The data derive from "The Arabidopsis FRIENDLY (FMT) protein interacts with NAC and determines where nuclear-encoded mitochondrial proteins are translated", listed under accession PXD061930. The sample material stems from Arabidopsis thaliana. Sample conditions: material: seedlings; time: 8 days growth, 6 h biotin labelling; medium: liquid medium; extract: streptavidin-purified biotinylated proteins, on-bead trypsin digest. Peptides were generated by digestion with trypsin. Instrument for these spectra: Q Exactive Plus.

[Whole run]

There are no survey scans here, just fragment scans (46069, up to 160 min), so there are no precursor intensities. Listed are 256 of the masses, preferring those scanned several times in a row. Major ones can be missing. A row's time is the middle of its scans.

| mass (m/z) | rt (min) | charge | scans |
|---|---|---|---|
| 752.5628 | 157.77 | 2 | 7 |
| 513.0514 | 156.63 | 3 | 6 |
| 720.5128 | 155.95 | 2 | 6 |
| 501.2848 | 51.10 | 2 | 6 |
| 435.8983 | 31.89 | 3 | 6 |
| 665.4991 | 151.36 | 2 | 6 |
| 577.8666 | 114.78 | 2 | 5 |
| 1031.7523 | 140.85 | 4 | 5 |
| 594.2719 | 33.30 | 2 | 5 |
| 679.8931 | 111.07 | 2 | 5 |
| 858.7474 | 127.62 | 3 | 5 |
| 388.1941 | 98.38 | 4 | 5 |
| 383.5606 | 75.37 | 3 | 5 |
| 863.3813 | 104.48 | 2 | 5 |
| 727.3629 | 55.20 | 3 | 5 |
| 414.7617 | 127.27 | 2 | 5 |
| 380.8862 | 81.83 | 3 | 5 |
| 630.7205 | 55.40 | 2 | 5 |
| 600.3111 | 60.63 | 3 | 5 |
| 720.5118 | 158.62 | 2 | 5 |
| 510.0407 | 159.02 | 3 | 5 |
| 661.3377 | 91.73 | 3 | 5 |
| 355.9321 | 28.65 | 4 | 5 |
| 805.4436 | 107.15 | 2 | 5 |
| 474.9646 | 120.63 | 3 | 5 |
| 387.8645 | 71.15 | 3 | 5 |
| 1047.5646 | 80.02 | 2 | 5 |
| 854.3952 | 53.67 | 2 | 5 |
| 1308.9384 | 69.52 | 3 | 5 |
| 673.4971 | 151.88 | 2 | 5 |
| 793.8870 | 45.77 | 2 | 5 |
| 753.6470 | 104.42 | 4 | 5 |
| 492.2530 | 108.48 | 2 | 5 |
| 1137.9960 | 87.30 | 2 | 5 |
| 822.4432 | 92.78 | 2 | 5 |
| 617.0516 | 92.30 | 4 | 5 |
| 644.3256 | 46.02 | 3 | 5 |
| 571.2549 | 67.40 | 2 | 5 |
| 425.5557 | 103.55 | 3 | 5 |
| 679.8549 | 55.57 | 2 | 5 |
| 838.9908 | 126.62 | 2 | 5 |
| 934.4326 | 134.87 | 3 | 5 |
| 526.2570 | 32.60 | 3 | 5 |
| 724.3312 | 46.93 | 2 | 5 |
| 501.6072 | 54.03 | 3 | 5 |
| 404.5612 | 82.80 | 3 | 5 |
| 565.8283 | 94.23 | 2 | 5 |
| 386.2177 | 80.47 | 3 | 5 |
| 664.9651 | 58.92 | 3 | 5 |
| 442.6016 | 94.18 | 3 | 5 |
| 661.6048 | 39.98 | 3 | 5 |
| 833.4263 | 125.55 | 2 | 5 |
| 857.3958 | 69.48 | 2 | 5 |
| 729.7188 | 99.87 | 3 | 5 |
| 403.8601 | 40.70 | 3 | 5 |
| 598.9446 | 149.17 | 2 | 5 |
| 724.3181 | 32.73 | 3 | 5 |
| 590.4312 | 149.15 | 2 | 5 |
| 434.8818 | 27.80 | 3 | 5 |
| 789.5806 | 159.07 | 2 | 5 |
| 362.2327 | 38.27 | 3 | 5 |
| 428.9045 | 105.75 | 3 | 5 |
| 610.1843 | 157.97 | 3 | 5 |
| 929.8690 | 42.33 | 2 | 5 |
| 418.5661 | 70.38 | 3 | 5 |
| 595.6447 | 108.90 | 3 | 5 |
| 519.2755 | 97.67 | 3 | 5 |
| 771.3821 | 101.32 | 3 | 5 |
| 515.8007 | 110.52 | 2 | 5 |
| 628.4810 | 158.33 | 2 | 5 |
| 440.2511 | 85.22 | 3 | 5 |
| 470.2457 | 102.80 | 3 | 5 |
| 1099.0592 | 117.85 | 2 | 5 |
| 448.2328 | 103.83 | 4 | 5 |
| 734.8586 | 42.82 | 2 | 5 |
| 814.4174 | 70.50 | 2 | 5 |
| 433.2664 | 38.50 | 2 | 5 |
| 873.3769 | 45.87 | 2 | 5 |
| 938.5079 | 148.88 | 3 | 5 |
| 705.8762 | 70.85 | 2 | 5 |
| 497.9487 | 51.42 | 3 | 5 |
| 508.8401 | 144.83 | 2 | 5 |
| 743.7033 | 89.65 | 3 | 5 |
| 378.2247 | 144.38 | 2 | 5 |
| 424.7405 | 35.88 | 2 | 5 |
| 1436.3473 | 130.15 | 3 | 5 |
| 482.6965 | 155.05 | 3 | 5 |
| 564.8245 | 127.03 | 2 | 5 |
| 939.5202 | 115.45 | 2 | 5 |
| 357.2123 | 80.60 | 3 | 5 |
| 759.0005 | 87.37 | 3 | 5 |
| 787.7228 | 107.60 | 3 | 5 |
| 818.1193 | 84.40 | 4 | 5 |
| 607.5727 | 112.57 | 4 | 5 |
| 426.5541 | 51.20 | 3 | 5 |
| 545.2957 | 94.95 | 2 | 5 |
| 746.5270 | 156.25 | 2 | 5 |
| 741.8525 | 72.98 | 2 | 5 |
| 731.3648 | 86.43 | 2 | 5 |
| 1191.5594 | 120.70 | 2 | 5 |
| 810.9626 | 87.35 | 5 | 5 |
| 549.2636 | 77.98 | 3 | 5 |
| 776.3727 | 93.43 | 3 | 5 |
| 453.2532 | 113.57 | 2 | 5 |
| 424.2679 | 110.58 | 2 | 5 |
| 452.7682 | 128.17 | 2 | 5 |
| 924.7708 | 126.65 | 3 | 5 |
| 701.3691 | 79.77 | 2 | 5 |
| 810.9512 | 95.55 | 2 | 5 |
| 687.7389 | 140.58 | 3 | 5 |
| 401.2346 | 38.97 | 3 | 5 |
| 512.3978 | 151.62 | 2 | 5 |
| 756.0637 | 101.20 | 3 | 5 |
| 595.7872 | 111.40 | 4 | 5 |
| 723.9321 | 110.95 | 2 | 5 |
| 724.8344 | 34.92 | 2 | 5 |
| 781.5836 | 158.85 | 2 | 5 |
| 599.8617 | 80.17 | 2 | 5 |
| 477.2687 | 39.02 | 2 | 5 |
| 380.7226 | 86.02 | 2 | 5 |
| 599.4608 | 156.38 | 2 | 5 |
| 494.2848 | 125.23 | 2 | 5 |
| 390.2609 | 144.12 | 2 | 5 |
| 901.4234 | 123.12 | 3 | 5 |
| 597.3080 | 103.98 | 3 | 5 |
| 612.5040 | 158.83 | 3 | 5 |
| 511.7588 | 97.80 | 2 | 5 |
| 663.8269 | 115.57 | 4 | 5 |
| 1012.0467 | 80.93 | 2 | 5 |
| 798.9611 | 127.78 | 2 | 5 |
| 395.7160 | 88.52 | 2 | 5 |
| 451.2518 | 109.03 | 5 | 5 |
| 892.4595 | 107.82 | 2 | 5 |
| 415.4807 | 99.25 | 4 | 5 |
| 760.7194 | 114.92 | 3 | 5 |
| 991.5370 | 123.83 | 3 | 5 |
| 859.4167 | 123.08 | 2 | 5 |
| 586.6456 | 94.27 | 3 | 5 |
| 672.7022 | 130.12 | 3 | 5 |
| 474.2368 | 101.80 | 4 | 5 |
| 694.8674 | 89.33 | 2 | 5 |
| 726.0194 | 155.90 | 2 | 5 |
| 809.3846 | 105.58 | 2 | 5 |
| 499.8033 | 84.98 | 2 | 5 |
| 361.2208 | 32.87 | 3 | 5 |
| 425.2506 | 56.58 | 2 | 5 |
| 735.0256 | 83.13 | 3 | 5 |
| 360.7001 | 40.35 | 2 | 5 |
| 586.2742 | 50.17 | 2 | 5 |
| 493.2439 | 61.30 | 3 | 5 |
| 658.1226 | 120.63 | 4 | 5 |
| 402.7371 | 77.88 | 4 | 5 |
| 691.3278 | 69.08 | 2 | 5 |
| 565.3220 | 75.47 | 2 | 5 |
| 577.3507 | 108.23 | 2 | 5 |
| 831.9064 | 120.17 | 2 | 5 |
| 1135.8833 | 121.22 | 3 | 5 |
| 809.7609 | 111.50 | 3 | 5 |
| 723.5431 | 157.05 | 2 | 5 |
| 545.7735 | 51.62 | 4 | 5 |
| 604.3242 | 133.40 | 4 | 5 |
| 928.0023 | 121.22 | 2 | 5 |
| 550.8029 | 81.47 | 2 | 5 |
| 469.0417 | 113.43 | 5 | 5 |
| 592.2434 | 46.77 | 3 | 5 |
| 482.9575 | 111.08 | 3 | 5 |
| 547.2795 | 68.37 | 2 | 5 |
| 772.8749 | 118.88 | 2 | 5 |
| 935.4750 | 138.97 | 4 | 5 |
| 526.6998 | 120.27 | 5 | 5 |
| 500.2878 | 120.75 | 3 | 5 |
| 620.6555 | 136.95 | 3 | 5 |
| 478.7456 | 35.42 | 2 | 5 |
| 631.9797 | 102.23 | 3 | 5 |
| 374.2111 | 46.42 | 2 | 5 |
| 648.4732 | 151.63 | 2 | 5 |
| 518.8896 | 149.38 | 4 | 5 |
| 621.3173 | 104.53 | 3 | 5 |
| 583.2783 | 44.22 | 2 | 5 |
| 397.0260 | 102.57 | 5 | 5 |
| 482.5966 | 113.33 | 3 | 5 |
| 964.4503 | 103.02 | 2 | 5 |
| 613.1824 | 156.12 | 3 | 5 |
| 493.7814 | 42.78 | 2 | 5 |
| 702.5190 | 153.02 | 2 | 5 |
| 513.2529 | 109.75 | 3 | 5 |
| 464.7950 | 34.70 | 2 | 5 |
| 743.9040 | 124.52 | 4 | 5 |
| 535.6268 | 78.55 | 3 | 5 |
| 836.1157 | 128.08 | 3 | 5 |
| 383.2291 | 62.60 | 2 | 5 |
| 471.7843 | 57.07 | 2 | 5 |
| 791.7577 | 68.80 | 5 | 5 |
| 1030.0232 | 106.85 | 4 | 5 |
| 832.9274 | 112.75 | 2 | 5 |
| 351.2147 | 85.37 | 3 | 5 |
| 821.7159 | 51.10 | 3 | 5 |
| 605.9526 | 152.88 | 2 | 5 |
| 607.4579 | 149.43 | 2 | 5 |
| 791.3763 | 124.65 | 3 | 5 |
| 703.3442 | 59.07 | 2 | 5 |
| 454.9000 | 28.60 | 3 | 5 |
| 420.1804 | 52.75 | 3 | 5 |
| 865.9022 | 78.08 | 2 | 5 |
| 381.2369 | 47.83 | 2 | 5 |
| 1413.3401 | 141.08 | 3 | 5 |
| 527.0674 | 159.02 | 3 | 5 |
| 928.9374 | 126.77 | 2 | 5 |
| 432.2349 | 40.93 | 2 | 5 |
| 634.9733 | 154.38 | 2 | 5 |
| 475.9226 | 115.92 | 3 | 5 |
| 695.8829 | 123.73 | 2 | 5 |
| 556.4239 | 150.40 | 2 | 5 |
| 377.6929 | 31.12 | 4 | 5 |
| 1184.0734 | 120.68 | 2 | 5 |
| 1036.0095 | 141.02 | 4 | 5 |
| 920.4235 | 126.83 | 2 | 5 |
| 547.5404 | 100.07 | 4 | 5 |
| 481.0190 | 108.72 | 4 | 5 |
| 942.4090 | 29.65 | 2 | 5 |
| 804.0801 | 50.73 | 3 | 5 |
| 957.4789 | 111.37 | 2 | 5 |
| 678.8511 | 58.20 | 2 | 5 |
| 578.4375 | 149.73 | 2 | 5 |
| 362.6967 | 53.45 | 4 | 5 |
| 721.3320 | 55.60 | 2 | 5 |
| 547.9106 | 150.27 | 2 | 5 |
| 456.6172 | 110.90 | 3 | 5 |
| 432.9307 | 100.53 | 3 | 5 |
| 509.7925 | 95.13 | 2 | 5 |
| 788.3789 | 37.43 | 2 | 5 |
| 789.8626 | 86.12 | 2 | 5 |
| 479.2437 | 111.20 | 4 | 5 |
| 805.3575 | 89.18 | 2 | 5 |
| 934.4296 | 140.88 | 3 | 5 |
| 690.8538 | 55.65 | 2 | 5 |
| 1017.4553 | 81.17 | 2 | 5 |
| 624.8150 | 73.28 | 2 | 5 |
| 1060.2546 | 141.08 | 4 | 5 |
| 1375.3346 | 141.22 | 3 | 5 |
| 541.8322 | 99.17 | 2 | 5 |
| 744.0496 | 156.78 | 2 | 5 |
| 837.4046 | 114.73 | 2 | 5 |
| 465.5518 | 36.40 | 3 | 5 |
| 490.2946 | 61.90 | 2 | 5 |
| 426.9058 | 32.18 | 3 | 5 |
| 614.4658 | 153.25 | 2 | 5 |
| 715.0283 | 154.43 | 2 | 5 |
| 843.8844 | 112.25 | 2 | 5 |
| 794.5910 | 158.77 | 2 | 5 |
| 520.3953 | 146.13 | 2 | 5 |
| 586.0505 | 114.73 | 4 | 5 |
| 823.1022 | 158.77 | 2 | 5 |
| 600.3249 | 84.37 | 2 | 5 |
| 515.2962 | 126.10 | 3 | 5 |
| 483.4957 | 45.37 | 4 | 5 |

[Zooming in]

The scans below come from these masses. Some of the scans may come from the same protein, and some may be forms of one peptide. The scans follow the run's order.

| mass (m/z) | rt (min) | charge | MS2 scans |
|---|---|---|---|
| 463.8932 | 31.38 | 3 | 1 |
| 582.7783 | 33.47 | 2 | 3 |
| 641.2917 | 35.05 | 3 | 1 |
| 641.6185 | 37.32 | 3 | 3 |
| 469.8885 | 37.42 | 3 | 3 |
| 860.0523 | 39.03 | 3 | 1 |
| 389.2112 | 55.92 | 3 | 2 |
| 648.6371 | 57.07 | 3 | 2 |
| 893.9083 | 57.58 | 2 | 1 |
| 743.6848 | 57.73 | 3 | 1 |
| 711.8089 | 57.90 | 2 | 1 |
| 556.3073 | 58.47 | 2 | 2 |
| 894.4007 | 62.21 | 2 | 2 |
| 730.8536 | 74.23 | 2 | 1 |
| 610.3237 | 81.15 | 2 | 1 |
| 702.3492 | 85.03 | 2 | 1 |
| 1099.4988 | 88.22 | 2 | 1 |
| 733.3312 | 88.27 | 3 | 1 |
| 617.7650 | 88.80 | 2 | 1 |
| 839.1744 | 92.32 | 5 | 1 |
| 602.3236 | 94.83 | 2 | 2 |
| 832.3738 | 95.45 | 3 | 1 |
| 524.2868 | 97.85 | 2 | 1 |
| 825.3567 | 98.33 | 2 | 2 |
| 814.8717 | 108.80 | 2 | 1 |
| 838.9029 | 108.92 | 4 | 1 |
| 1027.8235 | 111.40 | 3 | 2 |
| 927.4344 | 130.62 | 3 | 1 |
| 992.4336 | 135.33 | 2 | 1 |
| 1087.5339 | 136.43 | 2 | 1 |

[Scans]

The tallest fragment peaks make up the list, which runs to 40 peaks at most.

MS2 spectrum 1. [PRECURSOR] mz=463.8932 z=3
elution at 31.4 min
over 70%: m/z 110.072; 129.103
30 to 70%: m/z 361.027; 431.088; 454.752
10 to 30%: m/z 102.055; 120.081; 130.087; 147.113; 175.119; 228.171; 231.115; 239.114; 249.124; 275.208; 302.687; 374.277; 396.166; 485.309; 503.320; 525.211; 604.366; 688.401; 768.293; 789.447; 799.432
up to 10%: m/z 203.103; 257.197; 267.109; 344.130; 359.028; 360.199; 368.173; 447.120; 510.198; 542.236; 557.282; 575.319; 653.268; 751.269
Annotated peaks:
ion	m/z
a1	102.055
H immonium	110.072
F immonium	120.081
y1-H2O	129.103
y1-NH3	130.087
y1	147.113
int VK	228.171
int HE-CO	239.114
a2	249.124
y2-H2O	257.197
int HE	267.109
y2	275.208
y5++	302.687
y6++	360.199
y3	374.277
b3-H2O	396.166
y4-H2O	485.309
y4	503.320
int HEQD	510.198
b4-H2O	525.211
int FHEQ	542.236
y9++	557.282
y5	604.366
b5-H2O	653.268
b6-H2O	768.293
Candidate peptides: {"EFHEQDTEVKK": 0.99}
Source protein: 1-aminocyclopropane-1-carboxylate oxidase homolog 1 (At1g06620, Q84MB3)

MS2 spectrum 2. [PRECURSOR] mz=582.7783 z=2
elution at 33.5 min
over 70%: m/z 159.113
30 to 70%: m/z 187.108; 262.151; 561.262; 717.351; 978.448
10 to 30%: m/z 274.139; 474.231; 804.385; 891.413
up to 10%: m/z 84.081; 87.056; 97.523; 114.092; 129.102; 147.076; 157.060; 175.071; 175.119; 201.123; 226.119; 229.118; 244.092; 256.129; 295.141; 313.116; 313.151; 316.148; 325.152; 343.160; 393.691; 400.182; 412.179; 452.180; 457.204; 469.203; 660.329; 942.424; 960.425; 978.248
Annotated peaks:
ion	m/z
int SS-CO	147.076
int SS-H2O	157.060
a2	159.113
int SS	175.071
y1	175.119
b2	187.108
b3-H2O	256.129
y2	262.151
b3	274.139
b4-H2O	343.160
y8-H2O++	393.691
y4-NH3	457.204
y4	474.231
y5	561.262
y6	660.329
y7	717.351
y8	804.385
y9	891.413
y10	978.448
Candidate peptides: {"SVSSSGVSPDSR": 0.99}
Source protein: Protein SOSEKI 3 (SOK3, Q8GYT8)

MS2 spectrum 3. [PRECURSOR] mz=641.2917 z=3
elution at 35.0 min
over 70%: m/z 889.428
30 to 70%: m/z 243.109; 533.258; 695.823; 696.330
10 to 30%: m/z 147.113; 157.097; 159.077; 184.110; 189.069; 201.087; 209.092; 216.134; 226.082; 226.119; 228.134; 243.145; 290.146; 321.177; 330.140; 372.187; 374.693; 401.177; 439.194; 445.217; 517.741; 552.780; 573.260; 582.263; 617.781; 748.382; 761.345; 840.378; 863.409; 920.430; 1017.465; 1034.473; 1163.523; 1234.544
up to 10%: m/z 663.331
Annotated peaks:
ion	m/z
y1	147.113
int GV	157.097
b2	159.077
int MG	189.069
int AE	201.087
y2-H2O	216.134
int GVA	228.134
int NQ	243.109
y3	321.177
int SNQ	330.140
y7++	374.693
b4	401.177
y10++	517.741
y5	533.258
y11-H2O++	573.260
y11++	582.263
y12++	617.781
y14++	695.823
y14++ isotope	696.330
y7	748.382
y15++	761.345
y8	863.409
y9	920.430
y10	1034.473
y11	1163.523
y12	1234.544
Candidate peptides: {"ASNQMGVAENGDSKPDSSK": 0.99}
Source protein: Protein SOSEKI 3 (SOK3, Q8GYT8)

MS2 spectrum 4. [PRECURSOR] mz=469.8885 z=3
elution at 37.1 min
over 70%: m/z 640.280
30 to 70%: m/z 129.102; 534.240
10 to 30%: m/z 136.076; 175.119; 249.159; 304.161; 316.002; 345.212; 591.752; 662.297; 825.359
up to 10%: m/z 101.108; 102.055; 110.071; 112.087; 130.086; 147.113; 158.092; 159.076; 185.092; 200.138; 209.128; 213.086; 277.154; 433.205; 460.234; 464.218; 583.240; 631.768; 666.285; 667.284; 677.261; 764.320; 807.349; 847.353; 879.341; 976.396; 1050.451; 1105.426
Annotated peaks:
ion	m/z
a1	101.108
E immonium	102.055
R-NH3 immonium	112.087
y1-NH3	158.092
y1	175.119
int PD-CO	185.092
b2-NH3	209.128
int PD	213.086
y2	304.161
y3	433.205
y8++	534.240
y9-NH3++	583.240
y9++	591.752
y10-NH3++	631.768
y10++	640.280
y8-NH3	1050.451
Candidate peptides: {"KPDSFREDEER": 0.99}
Source protein: Protein SOSEKI 3 (SOK3, Q8GYT8)

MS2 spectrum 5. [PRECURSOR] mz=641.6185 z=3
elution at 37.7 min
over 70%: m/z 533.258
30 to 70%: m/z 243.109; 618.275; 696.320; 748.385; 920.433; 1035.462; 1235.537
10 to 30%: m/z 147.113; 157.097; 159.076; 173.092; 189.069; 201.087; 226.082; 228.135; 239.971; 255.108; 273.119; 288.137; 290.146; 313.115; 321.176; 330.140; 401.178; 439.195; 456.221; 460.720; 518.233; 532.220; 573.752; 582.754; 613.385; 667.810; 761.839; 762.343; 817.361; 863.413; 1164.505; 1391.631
Relative to scan 3, this peptide measures about 0.98 Da heavier. The peaks in common include that scan's b2, b4, y1, y3, y5, y7, y8 and y9. Moved by the same mass, divided by the ion's charge: scan 3's y10 to 1035.462, y10++ to 518.233, y11 to 1164.505, y11++ to 582.754, y12 to 1235.537.
Annotated peaks:
ion	m/z
y1	147.113
int GV	157.097
b2	159.076
int AE-CO	173.092
int MG	189.069
int AE	201.087
int GVA	228.135
int NQ	243.109
b3-H2O	255.108
b3	273.119
int MGV	288.137
y3	321.176
int SNQ	330.140
b4	401.178
y9++	460.720
y10++	518.233
b5	532.220
y5	533.258
y11-H2O++	573.752
y11++	582.754
y12++	618.275
y13++	667.810
y14++	696.320
y7	748.385
y15++	761.839
y15++ isotope	762.343
y16-NH3++	817.361
y8	863.413
y9	920.433
y10	1035.462
y11	1164.505
y12	1235.537
y14	1391.631
Candidate peptides: {"ASNQMGVAEN[Deamidated]GDSKPDSSK": 0.99}
Source protein: Protein SOSEKI 3 (SOK3, Q8GYT8)

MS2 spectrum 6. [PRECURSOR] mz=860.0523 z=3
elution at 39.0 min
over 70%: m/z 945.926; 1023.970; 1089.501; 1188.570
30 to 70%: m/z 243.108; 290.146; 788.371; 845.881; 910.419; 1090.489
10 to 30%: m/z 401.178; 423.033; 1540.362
Relative to scan 5, the neutral mass is about 655.30 Da heavier. The peaks in common include that scan's b4. Shifted by that mass, divided by the ion's charge: that scan's y5 to 1188.570 (y11 here), y9++ to 788.371 (y15++ here), y10++ to 845.881 (y16++ here), y11++ to 910.419 (y17++ here), y12++ to 945.926 (y18++ here).
Annotated peaks:
ion	m/z
int NQ	243.108
b4	401.178
y15++	788.371
y16++	845.881
y17++	910.419
y18++	945.926
y20++	1023.970
y21++	1089.501
y11	1188.570
Candidate peptides: {"ASNQMGVAEN[Deamidated]GDSKPDSSKNNPSSR": 0.90}
Source protein: Protein SOSEKI 3 (SOK3, Q8GYT8)

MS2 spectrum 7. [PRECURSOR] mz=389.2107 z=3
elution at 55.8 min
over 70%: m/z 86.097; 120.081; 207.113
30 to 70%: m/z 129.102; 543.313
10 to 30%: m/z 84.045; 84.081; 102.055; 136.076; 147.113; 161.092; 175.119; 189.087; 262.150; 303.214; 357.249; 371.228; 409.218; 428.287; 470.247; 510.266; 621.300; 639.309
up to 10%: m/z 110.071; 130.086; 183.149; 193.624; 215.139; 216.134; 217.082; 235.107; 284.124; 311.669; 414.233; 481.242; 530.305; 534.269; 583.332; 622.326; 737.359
Annotated peaks:
ion	m/z
E-H2O immonium	84.045
K-NH3 immonium	84.081
L/I immonium	86.097
E immonium	102.055
F immonium	120.081
y1	175.119
b2	216.134
y2	262.150
y3	409.218
b4	414.233
y4	510.266
y5-H2O	621.300
y5	639.309
Candidate peptides: {"SKTPIETFSR": 0.99}
Source protein: Protein SOSEKI 3 (SOK3, Q8GYT8)

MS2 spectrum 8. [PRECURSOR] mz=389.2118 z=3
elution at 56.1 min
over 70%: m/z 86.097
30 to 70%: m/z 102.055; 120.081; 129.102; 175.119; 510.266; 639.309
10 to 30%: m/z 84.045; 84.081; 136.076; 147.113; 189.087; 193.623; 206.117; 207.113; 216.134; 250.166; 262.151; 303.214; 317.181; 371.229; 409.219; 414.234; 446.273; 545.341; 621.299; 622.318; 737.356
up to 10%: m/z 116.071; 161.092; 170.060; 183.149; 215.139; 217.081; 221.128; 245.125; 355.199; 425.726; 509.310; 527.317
Same precursor as scan 7 and at about the same time. Shared peaks include that scan's b2, b4, y1, y2, y3, y4 and y5.
Annotated peaks:
ion	m/z
E-H2O immonium	84.045
K-NH3 immonium	84.081
L/I immonium	86.097
E immonium	102.055
F immonium	120.081
y1	175.119
b2	216.134
y2-NH3	245.125
y2	262.151
b3	317.181
y3	409.219
b4	414.234
b5-H2O	509.310
y4	510.266
b5	527.317
y5-H2O	621.299
y5	639.309
Candidate peptides: {"SKTPIETFSR": 0.99}
Source protein: Protein SOSEKI 3 (SOK3, Q8GYT8)

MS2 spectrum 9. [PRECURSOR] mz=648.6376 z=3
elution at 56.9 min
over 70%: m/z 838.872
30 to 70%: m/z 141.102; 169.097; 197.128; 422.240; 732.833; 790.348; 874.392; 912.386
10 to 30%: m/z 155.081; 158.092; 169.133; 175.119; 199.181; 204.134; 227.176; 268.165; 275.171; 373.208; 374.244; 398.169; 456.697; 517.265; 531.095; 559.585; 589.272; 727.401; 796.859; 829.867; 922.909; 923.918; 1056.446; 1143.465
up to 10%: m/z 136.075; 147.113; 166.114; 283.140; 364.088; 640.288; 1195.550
Annotated peaks:
ion	m/z
int PA-CO	141.102
y1-NH3	158.092
y2++	166.114
int PA	169.097
a2	169.133
y1	175.119
b2	197.128
b3	268.165
y15+++	559.585
y10++	589.272
y13++	732.833
y14++	790.348
y15-H2O++	829.867
y15++	838.872
y16++	874.392
y17++	922.909
Candidate peptides: {"VPAPN[Deamidated]GETAEESSDVERR": 0.90}
Source protein: Mitogen-activated protein kinase 8 (MPK8, Q9LM33)

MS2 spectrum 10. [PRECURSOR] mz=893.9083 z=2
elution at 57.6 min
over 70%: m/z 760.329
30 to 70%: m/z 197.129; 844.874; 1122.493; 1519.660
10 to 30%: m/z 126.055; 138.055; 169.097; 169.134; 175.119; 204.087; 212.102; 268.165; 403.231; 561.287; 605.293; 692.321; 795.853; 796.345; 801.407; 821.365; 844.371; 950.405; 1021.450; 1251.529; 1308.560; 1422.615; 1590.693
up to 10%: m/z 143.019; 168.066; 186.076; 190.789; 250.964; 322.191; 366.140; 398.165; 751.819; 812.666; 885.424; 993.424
Relative to scan 9, the neutral mass is about 157.09 Da lighter. Recurring here: scan 9's b2, b3 and y1. Moved by the same mass, divided by the ion's charge: scan 9's y15++ to 760.329 (y14++ here), y16++ to 795.853 (y15++ here), y17++ to 844.371 (y16++ here).
Annotated peaks:
ion	m/z
int PA	169.097
a2	169.134
y1	175.119
b2	197.129
int PN	212.102
b3	268.165
int PNGE	398.165
y3	403.231
y5	605.293
y6	692.321
y14-NH3++	751.819
y14++	760.329
y15++	795.853
y7	821.365
y16++	844.371
y16++ isotope	844.874
y8	950.405
y9	1021.450
y10	1122.493
y11	1251.529
y12	1308.560
y13	1422.615
y14	1519.660
y15	1590.693
Candidate peptides: {"VPAPNGETAEESSDVER": 0.99}
Source protein: Mitogen-activated protein kinase 8 (MPK8, Q9LM33)

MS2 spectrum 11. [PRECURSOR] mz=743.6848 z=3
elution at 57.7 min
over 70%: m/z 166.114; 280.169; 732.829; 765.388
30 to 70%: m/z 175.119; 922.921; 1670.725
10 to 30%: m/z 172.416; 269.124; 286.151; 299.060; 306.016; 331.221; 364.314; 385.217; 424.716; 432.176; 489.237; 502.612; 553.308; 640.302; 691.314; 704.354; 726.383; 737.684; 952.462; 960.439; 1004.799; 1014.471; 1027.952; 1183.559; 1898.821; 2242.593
Relative to scan 9, this peptide measures about 285.14 Da heavier. Shared peaks include that scan's y1, y2++, y13++ and y17++. Shifted by that mass: that scan's b3 to 553.308 (b5 here).
Annotated peaks:
ion	m/z
y2++	166.114
y1	175.119
b2-NH3	269.124
y4++	280.169
b2	286.151
y2	331.221
b3	385.217
y7++	424.716
y8++	489.237
b5	553.308
b13++	691.314
y13++	732.829
precursor-H2O+++	737.684
b7	765.388
y17++	922.921
y8-NH3	960.439
b19++	1027.952
b16	1670.725
b18	1898.821
Candidate peptides: {"ERVPAPN[Deamidated]GETAEESSDVERR": 0.90}
Source protein: Mitogen-activated protein kinase 8 (MPK8, Q9LM33)

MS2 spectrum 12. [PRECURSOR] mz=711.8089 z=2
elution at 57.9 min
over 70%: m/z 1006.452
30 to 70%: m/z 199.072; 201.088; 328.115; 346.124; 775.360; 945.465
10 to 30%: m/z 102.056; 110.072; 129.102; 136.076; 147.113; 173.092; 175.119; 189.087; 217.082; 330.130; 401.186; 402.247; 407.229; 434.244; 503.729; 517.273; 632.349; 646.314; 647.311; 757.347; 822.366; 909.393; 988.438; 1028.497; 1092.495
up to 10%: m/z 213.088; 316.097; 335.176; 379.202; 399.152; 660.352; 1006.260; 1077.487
Annotated peaks:
ion	m/z
E immonium	102.056
y1-H2O	129.102
y1	147.113
a2	189.087
b2-H2O	199.072
b2	217.082
b3-H2O	328.115
b3	346.124
y3	379.202
b4-H2O	399.152
y10++	503.729
y8	822.366
y9	909.393
y10-H2O	988.438
y10	1006.452
y11	1077.487
Candidate peptides: {"DTEAPSGGVDDMTK": 0.99}
Source protein: Myosin-5 (XI-1, Q39160)
Probable co-eluting peptide: AEEM[Oxidation]GIEEDNIR [z=2] - y1 175.119, b2 201.088, b3 330.130, y3 402.247, y4 517.273, y5 646.314, y6 775.360, y8 945.465, y9 1092.495

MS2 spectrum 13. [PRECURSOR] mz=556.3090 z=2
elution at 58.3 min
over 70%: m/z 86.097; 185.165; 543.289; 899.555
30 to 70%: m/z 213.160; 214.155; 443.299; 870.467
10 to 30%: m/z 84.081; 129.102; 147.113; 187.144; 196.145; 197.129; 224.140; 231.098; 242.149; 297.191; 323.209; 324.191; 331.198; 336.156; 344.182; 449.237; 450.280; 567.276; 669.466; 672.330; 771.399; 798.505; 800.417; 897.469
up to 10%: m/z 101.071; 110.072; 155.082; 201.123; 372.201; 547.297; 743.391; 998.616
Annotated peaks:
ion	m/z
L/I immonium	86.097
a1	101.071
a2	214.155
b2-H2O	224.140
b2	242.149
b3-H2O	323.209
b3-NH3	324.191
y5	543.289
y6	672.330
y7	771.399
y8	870.467
Candidate peptides: {"QIVVEPPSSR": 0.90}
Source protein: Protein SOSEKI 3 (SOK3, Q8GYT8)
Probable co-eluting peptide: IVTEILPAKK [z=2] - y1 147.113, b2 213.160, y4 443.299, y6 669.466, y7 798.505, y8 899.555

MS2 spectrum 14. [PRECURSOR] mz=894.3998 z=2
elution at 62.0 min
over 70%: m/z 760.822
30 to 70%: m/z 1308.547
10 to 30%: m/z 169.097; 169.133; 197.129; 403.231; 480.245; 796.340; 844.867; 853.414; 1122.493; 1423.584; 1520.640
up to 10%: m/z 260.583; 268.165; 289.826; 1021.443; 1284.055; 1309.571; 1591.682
Compared with scan 10, the neutral mass is about 0.98 Da heavier. Shared peaks include scan 10's b2, b3, y3, y9, y10 and y12. Moved by the same mass, divided by the ion's charge: scan 10's y13 to 1423.584, y14 to 1520.640, y14++ to 760.822, y15 to 1591.682, y15++ to 796.340.
Annotated peaks:
ion	m/z
int PA	169.097
a2	169.133
b2	197.129
b3	268.165
y3	403.231
b5	480.245
y14++	760.822
y15++	796.340
y16++	844.867
y9	1021.443
y10	1122.493
y12	1308.547
y13	1423.584
y14	1520.640
y15	1591.682
Candidate peptides: {"VPAPN[Deamidated]GETAEESSDVER": 0.99}
Source protein: Mitogen-activated protein kinase 8 (MPK8, Q9LM33)

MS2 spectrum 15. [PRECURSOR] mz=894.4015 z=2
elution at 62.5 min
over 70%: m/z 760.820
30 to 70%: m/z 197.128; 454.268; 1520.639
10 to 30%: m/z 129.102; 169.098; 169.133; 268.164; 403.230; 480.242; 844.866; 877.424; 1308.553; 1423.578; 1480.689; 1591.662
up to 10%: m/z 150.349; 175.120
Same precursor as scan 14. The peaks in common include that scan's b5, y3, y12, y13, y14, y14++, y15 and y16++.
Annotated peaks:
ion	m/z
int PA	169.098
a2	169.133
y1	175.120
b2	197.128
b3	268.164
y3	403.230
b5	480.242
y14++	760.820
y16++	844.866
y12	1308.553
y13	1423.578
y14	1520.639
y15	1591.662
Candidate peptides: {"VPAPN[Deamidated]GETAEESSDVER": 0.90}
Source protein: Mitogen-activated protein kinase 8 (MPK8, Q9LM33)

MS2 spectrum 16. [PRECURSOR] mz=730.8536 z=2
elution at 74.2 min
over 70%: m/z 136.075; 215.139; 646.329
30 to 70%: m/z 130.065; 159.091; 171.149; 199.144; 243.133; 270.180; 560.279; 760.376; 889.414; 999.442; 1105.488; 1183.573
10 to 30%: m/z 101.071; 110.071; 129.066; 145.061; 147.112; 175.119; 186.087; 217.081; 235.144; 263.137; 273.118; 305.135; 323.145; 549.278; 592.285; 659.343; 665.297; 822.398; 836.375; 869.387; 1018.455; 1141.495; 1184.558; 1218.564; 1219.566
Annotated peaks:
ion	m/z
Y immonium	136.075
y1	175.119
a2	215.139
int SE	217.081
b2	243.133
y4	549.278
y5	646.329
y6	760.376
y7	889.414
y8	1018.455
y9	1105.488
y10	1218.564
y10 isotope	1219.566
Candidate peptides: {"EILSEENPPNYR": 0.99}
Source protein: 1-aminocyclopropane-1-carboxylate oxidase homolog 1 (At1g06620, Q84MB3)

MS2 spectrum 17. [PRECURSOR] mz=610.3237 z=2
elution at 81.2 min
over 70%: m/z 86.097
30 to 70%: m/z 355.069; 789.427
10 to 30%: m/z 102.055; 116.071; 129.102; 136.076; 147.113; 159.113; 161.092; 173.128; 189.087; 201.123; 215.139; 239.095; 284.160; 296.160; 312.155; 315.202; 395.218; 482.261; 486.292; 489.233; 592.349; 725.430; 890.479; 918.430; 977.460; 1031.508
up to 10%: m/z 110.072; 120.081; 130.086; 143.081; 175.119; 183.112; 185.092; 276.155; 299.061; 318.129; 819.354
Annotated peaks:
ion	m/z
L/I immonium	86.097
E immonium	102.055
a2	173.128
y1	175.119
b2-H2O	183.112
b2	201.123
b3-H2O	312.155
int SET	318.129
y7++	395.218
y7-CH4SO	725.430
y7	789.427
y8	890.479
Candidate peptides: {"LSETPSLM[Oxidation]GLR": 0.90}
Source protein: Protein SOSEKI 3 (SOK3, Q8GYT8)

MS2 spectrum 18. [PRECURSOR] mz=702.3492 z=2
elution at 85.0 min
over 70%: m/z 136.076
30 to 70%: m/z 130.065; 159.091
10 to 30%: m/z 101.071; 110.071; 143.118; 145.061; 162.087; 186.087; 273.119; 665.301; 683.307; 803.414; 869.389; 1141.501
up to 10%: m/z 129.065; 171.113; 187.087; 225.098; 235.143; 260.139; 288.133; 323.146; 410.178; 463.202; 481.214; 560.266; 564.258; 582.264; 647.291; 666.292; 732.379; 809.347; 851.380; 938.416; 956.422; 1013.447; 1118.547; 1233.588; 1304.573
Annotated peaks:
ion	m/z
a2	143.118
b2	171.113
y6	732.379
y7	803.414
y11	1233.588
Candidate peptides: {"VADSDLALDVEEK": 0.90}
Source protein: Eukaryotic peptide chain release factor subunit 1-1 (ERF1-1, Q39097)

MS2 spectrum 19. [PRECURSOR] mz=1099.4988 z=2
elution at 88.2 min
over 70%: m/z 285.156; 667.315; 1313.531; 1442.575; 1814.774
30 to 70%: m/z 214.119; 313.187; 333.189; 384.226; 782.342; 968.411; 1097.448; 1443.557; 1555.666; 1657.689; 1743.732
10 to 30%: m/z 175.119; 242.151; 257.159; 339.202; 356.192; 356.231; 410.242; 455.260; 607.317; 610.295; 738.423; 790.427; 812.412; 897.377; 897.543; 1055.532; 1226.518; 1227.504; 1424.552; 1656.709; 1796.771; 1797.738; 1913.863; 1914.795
Annotated peaks:
ion	m/z
y1	175.119
b3	214.119
int AAV	242.151
a4	257.159
b4	285.156
int AAAV	313.187
y3	333.189
a5	356.231
b5	384.226
b6	455.260
y6	610.295
y7	667.315
b9-H2O	738.423
y8	782.342
y9	897.377
y10	968.411
y11	1097.448
y13	1313.531
y14-H2O	1424.552
y14	1442.575
y15	1555.666
y16	1656.709
y17	1743.732
y18-H2O	1796.771
y18-NH3	1797.738
y18	1814.774
y19	1913.863
Candidate peptides: {"AAAAVASTLESEEADN[Deamidated]GGGYSAR": 0.99}
Source protein: Mitogen-activated protein kinase 8 (MPK8, Q9LM33)

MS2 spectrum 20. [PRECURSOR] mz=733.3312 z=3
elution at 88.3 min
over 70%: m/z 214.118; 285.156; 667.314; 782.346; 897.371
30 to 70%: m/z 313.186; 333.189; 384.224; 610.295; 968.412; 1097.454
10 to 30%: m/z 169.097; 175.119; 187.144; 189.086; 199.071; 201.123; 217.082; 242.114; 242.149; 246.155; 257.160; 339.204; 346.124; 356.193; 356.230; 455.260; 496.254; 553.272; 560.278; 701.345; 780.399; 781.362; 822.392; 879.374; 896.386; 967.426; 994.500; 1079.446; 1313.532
Same neutral mass as scan 19, at another charge and at about the same time. The peaks in common include scan 19's y3, y6, y7, y8, y9, y10, y11 and y13.
Annotated peaks:
ion	m/z
y1	175.119
int ST	189.086
int ES-H2O	199.071
b3	214.118
int ES	217.082
int AAV	242.149
y2	246.155
a4	257.160
b4	285.156
int AAAV	313.186
y3	333.189
int ESE	346.124
a5	356.230
b5	384.224
b6	455.260
y4	496.254
y5	553.272
y6	610.295
y7	667.314
y8	782.346
y9-H2O	879.374
y9	897.371
y10	968.412
y11-H2O	1079.446
y11	1097.454
y13	1313.532
Candidate peptides: {"AAAAVASTLESEEADN[Deamidated]GGGYSAR": 0.98}
Source protein: Mitogen-activated protein kinase 8 (MPK8, Q9LM33)

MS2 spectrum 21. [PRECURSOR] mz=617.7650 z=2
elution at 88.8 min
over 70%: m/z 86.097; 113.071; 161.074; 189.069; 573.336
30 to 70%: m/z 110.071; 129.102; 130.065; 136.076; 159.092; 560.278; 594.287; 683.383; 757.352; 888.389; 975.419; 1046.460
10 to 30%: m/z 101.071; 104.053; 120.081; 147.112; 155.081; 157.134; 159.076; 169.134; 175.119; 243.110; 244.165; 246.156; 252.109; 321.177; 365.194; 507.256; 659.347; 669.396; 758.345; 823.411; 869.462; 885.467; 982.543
Annotated peaks:
ion	m/z
M immonium	104.053
y1-H2O	129.102
Y immonium	136.076
y1	147.112
int AS	159.076
W immonium	159.092
a2	161.074
b2	189.069
y3	321.177
y4	507.256
y5	594.287
y6	757.352
y7	888.389
y8	975.419
y9	1046.460
Candidate peptides: {"GMASMYSWSSK": 0.99}
Source protein: Protein SOSEKI 3 (SOK3, Q8GYT8)

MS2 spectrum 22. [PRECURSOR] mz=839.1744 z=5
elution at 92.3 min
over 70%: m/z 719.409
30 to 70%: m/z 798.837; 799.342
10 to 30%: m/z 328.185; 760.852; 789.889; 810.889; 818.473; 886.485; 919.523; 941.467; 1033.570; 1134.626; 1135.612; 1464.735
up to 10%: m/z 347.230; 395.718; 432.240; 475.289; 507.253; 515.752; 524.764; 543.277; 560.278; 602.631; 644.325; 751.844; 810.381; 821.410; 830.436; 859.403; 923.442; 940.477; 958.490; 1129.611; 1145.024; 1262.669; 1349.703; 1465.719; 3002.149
Annotated peaks: no assignments
Candidate peptides: not identified

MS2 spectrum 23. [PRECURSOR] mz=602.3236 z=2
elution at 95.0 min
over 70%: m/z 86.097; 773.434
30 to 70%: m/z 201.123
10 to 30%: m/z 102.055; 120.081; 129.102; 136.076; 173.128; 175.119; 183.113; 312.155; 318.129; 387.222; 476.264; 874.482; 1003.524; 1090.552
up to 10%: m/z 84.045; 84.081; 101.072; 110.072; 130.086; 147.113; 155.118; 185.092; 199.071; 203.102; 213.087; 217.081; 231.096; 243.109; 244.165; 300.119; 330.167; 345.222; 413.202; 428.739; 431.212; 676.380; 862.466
Compared with scan 17, the neutral mass is about 16.00 Da lighter. Recurring here: that scan's b2 and y1. Moved by the same mass, divided by the ion's charge: scan 17's y7 to 773.434, y7++ to 387.222, y8 to 874.482.
Annotated peaks:
ion	m/z
E-H2O immonium	84.045
L/I immonium	86.097
E immonium	102.055
a2	173.128
y1	175.119
b2-H2O	183.113
int PS	185.092
int SE-H2O	199.071
b2	201.123
int ET-CO	203.102
int ET-H2O	213.087
int SE	217.081
int ET	231.096
int SET-H2O	300.119
b3-H2O	312.155
int SET	318.129
b3	330.167
y3	345.222
y7++	387.222
b4-H2O	413.202
y8-H2O++	428.739
b4	431.212
y4	476.264
y6	676.380
y7	773.434
y8	874.482
y9	1003.524
y10	1090.552
Candidate peptides: {"LSETPSLMGLR": 0.99}
Source protein: Protein SOSEKI 3 (SOK3, Q8GYT8)

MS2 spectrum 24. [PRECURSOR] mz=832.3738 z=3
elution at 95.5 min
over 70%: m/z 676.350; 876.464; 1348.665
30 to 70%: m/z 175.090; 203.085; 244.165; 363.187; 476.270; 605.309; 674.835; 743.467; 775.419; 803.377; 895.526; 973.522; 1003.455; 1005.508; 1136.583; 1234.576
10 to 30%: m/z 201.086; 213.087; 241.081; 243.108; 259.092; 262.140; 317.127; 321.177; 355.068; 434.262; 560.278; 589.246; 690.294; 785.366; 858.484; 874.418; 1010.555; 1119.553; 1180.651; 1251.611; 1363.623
Annotated peaks:
ion	m/z
int AE	201.086
int EE-H2O	241.081
int EE	259.092
y2	262.140
y3	363.187
y4	476.270
y10++	560.278
b5	589.246
y5	605.309
y6	676.350
b6	690.294
y7	775.419
b7-H2O	785.366
b7	803.377
b8	874.418
y8	876.464
b9	1003.455
y9	1005.508
y10	1119.553
y11	1234.576
y12	1363.623
Candidate peptides: {"TDKEDTIAEEEDNETVAELTDK": 0.99}
Source protein: Mitogen-activated protein kinase 8 (MPK8, Q9LM33)
Probable co-eluting peptide: AMNPDYDDPVILSSK [z=2] - b2 203.085, b3 317.127, y3 321.177, y4 434.262, y7 743.467, y9 973.522, y10 1136.583, y11 1251.611, y12 1348.665

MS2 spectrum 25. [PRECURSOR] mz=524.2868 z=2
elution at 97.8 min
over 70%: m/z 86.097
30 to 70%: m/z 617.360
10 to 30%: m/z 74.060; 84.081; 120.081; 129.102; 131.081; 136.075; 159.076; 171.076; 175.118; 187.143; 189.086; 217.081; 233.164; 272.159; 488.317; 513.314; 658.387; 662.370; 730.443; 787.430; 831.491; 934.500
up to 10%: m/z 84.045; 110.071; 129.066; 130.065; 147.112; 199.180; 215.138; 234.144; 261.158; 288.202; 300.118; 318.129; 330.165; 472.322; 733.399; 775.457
Annotated peaks:
ion	m/z
a1	74.060
E-H2O immonium	84.045
L/I immonium	86.097
y1	175.118
int TL-CO	187.143
a2	189.086
int TL	215.138
b2	217.081
y2	288.202
b3-H2O	300.118
b3	318.129
int DTL	330.165
y4	488.317
y5	617.360
y6	730.443
y7	831.491
Candidate peptides: {"TDTLESLIR": 0.99}
Source protein: Protein SOSEKI 3 (SOK3, Q8GYT8)
Probable co-eluting peptide: IFEGEALLR [z=2] - b2 261.158, y4 472.322, y6 658.387, y7 787.430, y8 934.500

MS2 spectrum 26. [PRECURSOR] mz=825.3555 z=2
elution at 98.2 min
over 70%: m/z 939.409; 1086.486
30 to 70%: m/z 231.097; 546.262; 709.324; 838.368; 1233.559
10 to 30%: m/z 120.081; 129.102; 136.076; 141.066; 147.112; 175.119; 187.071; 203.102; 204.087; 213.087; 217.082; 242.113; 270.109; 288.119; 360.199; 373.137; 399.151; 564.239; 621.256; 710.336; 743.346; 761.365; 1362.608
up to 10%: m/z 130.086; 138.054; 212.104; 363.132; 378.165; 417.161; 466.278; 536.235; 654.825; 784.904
Annotated peaks:
ion	m/z
F immonium	120.081
Y immonium	136.076
y1	175.119
b2	187.071
int ET-CO	203.102
int ET-H2O	213.087
int ET	231.097
b3-H2O	270.109
b3	288.119
y3	360.199
int TEF	378.165
b4-H2O	399.151
b4	417.161
y5	546.262
y6	709.324
y7	838.368
y8	939.409
y9	1086.486
y10	1233.559
y11	1362.608
Candidate peptides: {"GETEFFTEYGEANR": 0.99}
Source protein: Mitogen-activated protein kinase 8 (MPK8, Q9LM33)

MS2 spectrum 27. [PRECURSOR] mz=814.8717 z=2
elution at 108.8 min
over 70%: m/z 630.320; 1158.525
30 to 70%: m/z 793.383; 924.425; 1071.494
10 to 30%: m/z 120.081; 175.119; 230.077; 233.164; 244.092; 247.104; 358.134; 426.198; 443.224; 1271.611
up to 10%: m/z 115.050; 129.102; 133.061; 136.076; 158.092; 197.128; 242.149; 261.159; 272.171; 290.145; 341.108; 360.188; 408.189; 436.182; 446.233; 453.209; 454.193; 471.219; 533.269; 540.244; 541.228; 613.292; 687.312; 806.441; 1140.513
Annotated peaks:
ion	m/z
b2	115.050
F immonium	120.081
Y immonium	136.076
y1-NH3	158.092
y1	175.119
b3	230.077
int QL	242.149
int DQ	244.092
y2	290.145
b4-NH3	341.108
b4	358.134
a5	443.224
y4	446.233
b5-H2O	453.209
b5-NH3	454.193
b5	471.219
y5	533.269
b6-H2O	540.244
b6-NH3	541.228
y6-NH3	613.292
y6	630.320
b7-H2O	687.312
y7	793.383
y8	924.425
y9	1071.494
y10-H2O	1140.513
y10	1158.525
y11	1271.611
Candidate peptides: {"GGDQLSFMYPSGVDR": 0.99}
Source protein: Mitogen-activated protein kinase 8 (MPK8, Q9LM33)

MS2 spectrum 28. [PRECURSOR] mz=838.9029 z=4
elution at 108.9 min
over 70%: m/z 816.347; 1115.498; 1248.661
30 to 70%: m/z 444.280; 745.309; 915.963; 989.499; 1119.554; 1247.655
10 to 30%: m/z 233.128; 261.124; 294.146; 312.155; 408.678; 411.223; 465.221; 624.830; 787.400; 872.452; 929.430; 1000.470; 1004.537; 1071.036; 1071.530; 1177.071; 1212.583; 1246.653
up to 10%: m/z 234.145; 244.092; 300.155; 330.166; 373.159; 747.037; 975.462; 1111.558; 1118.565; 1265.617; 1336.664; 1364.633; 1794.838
Annotated peaks:
ion	m/z
int PY-CO	233.128
y2	234.145
int PY	261.124
int DAL	300.155
b7++	373.159
b8++	408.678
y4	444.280
b9++	465.221
b7	745.309
y14++	787.400
b8	816.347
y16++	872.452
y17++	915.963
b9	929.430
y18++	989.499
b10	1000.470
y19++	1071.036
y19++ isotope	1071.530
b11	1115.498
y20++	1119.554
y21++	1177.071
y22++	1212.583
Candidate peptides: {"DRASAEDALADPYFSGLSNSEREPTTQPISK": 0.90}
Source protein: Mitogen-activated protein kinase 8 (MPK8, Q9LM33)

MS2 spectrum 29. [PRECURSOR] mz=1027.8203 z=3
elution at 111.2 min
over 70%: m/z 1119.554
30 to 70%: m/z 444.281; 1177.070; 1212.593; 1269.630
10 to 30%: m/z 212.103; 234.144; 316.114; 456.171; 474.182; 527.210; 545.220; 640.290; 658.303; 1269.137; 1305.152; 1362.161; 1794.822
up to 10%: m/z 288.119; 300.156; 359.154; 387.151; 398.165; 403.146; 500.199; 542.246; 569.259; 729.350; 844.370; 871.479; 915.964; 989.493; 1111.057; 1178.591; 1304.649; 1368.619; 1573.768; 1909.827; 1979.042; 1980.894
Relative to scan 28, this peptide measures about 271.14 Da lighter. Shared peaks include that scan's y2, y4, y17++, y18++, y20++, y21++ and y22++. Shifted by that mass: scan 28's b9 to 658.303 (b7 here), b11 to 844.370 (b9 here).
Annotated peaks:
ion	m/z
b3-H2O	212.103
y2	234.144
int SAE	288.119
int DAL	300.156
int AED	316.114
b4	359.154
int AEDA	387.151
int SAED	403.146
y4	444.281
b5-H2O	456.171
b5	474.182
b6-H2O	527.210
b6	545.220
b7-H2O	640.290
b7	658.303
b8	729.350
b9	844.370
y8	871.479
y17++	915.964
y18++	989.493
y20-NH3++	1111.057
y20++	1119.554
y21++	1177.070
y22++	1212.593
y23++	1269.137
y23++ isotope	1269.630
y24++	1304.649
y24++ isotope	1305.152
y25++	1362.161
y14	1573.768
Candidate peptides: {"ASAEDALADPYFSGLSNSEREPTTQPISK": 0.90}
Source protein: Mitogen-activated protein kinase 8 (MPK8, Q9LM33)

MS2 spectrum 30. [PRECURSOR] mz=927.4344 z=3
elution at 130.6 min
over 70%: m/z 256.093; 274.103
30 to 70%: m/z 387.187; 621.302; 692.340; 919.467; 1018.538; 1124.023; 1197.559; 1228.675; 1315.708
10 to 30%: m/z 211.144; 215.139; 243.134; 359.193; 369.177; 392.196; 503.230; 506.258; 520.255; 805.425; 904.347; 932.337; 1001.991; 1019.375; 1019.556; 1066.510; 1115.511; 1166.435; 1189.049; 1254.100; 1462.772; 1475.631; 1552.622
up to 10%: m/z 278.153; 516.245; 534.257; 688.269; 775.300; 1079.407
Annotated peaks:
ion	m/z
int PI	211.144
int EL-CO	215.139
int EL	243.134
b3-H2O	256.093
b3	274.103
y2	278.153
a4	359.193
b4-H2O	369.177
b4	387.187
y3	392.196
y4-NH3	503.230
a5	506.258
b5-H2O	516.245
y4	520.255
b5	534.257
y5	621.302
y6	692.340
y7	805.425
y8	919.467
y18++	1001.991
y9	1018.538
y19++	1066.510
y20-NH3++	1115.511
y20++	1124.023
y21-NH3++	1189.049
y21++	1197.559
y11	1228.675
y22++	1254.100
y12	1315.708
y13	1462.772
b14	1552.622
Candidate peptides: {"GSELFDESNSDHFSPIVNLATQNMK": 0.99}
Source protein: Protein SOSEKI 3 (SOK3, Q8GYT8)

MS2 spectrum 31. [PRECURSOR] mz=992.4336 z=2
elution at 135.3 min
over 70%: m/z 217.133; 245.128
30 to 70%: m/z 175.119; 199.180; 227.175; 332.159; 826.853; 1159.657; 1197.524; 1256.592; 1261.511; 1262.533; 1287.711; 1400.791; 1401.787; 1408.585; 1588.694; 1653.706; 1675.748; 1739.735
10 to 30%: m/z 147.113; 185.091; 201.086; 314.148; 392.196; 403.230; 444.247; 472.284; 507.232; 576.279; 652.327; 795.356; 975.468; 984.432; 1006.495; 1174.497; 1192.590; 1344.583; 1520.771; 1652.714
Annotated peaks:
ion	m/z
y1	175.119
int PS	185.091
a2	217.133
b2	245.128
b3-H2O	314.148
b3	332.159
int PFF	392.196
y3	403.230
b5	576.279
y14++	826.853
b9	984.432
y10	1174.497
y11-CH4SO	1197.524
y11	1261.511
y12-CH4SO	1344.583
y12	1408.585
y14	1652.714
y14 isotope	1653.706
y15-CH4SO	1675.748
y15	1739.735
Candidate peptides: {"FPSPFFSSSFM[Oxidation]MGDLDR": 0.55, "FPSPFFSSSFMM[Oxidation]GDLDR": 0.45}
Too few site-determining ions to place the modification firmly.
Source protein: Protein SOSEKI 3 (SOK3, Q8GYT8)

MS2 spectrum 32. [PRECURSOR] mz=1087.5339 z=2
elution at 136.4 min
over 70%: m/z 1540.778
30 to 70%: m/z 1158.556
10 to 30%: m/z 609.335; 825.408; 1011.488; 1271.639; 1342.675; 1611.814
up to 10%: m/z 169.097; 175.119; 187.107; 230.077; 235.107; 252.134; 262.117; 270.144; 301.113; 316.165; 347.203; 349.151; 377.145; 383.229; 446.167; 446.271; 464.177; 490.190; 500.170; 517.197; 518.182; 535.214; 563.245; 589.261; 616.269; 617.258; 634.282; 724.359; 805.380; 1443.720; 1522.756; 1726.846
Annotated peaks:
ion	m/z
b2-H2O	169.097
y1	175.119
b2	187.107
int ND	230.077
int SF	235.107
int APT-H2O	252.134
int FN	262.117
int APT	270.144
int NDA	301.113
b3-H2O	316.165
y3	347.203
int SFN	349.151
int FND	377.145
int PTAI	383.229
y4	446.271
int SFND	464.177
b5	563.245
y5	609.335
b6-H2O	616.269
b6-NH3	617.258
b6	634.282
y6	724.359
y7	825.408
y8	1011.488
y9	1158.556
y10	1271.639
y11	1342.675
y12	1443.720
y13-H2O	1522.756
y13	1540.778
y14	1611.814
y15	1726.846
Candidate peptides: {"VSFNDAPTAIFWTDYVATR": 0.99}
Source protein: Mitogen-activated protein kinase 8 (MPK8, Q9LM33) (or a close relative)

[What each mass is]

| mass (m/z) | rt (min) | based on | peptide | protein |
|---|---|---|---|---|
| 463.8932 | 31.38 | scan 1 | EFHEQDTEVKK | At1g06620 |
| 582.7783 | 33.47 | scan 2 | SVSSSGVSPDSR | SOK3 |
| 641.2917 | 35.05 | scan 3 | ASNQMGVAENGDSKPDSSK | SOK3 |
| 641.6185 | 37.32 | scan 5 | ASNQMGVAEN[Deamidated]GDSKPDSSK | SOK3 |
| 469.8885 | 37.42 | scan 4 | KPDSFREDEER | SOK3 |
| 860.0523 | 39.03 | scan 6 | ASNQMGVAEN[Deamidated]GDSKPDSSKNNPSSR | SOK3 |
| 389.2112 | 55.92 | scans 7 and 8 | SKTPIETFSR | SOK3 |
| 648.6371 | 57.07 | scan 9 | VPAPN[Deamidated]GETAEESSDVERR | MPK8 |
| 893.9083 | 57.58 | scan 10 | VPAPNGETAEESSDVER | MPK8 |
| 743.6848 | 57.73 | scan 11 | ERVPAPN[Deamidated]GETAEESSDVERR | MPK8 |
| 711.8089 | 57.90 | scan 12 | DTEAPSGGVDDMTK | XI-1 |
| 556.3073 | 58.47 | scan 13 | QIVVEPPSSR | SOK3 |
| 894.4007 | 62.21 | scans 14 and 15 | VPAPN[Deamidated]GETAEESSDVER | MPK8 |
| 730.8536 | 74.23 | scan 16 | EILSEENPPNYR | At1g06620 |
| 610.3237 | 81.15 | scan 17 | LSETPSLM[Oxidation]GLR | SOK3 |
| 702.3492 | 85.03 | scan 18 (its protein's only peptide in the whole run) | VADSDLALDVEEK | ERF1-1 (rests on one peptide) |
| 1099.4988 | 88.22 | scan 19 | AAAAVASTLESEEADN[Deamidated]GGGYSAR | MPK8 |
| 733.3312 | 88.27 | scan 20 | AAAAVASTLESEEADN[Deamidated]GGGYSAR | MPK8 |
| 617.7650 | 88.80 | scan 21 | GMASMYSWSSK | SOK3 |
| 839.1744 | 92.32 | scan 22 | unknown | - |
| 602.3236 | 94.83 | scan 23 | LSETPSLMGLR | SOK3 |
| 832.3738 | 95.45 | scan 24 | TDKEDTIAEEEDNETVAELTDK | MPK8 |
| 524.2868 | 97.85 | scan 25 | TDTLESLIR | SOK3 |
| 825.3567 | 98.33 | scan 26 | GETEFFTEYGEANR | MPK8 |
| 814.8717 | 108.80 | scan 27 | GGDQLSFMYPSGVDR | MPK8 |
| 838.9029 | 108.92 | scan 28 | DRASAEDALADPYFSGLSNSEREPTTQPISK | MPK8 |
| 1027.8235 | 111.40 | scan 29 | ASAEDALADPYFSGLSNSEREPTTQPISK | MPK8 |
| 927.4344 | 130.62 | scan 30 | GSELFDESNSDHFSPIVNLATQNMK | SOK3 |
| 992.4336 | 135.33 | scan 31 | FPSPFFSSSFM[Oxidation]MGDLDR (site uncertain) | SOK3 |
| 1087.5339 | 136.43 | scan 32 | VSFNDAPTAIFWTDYVATR | MPK8 (or a close relative) |

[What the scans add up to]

- Scans 1 and 16: 2 peptides of 1-aminocyclopropane-1-carboxylate oxidase homolog 1 (At1g06620, Q84MB3). These scans cover residues 115-125 and 327-338 of its 365 residues.
- Scans 2, 3, 4, 5, 6, 7, 8, 13, 17, 21, 23, 25, 30 and 31: 11 peptides of Protein SOSEKI 3 (SOK3, Q8GYT8). These scans cover residues 78-88, 118-152, 186-197, 233-242, 297-305, 367-394, 433-457 and 505-515 of its 540 residues.
- Scans 9, 10, 11, 14, 15, 19, 20, 24, 26, 27, 28, 29 and 32: 10 peptides of Mitogen-activated protein kinase 8 (MPK8, Q9LM33). These scans cover residues 90-103, 254-272, 382-412, 449-463, 499-541 and 561-582 of its 589 residues. 1 of the peptides could also come from a close relative.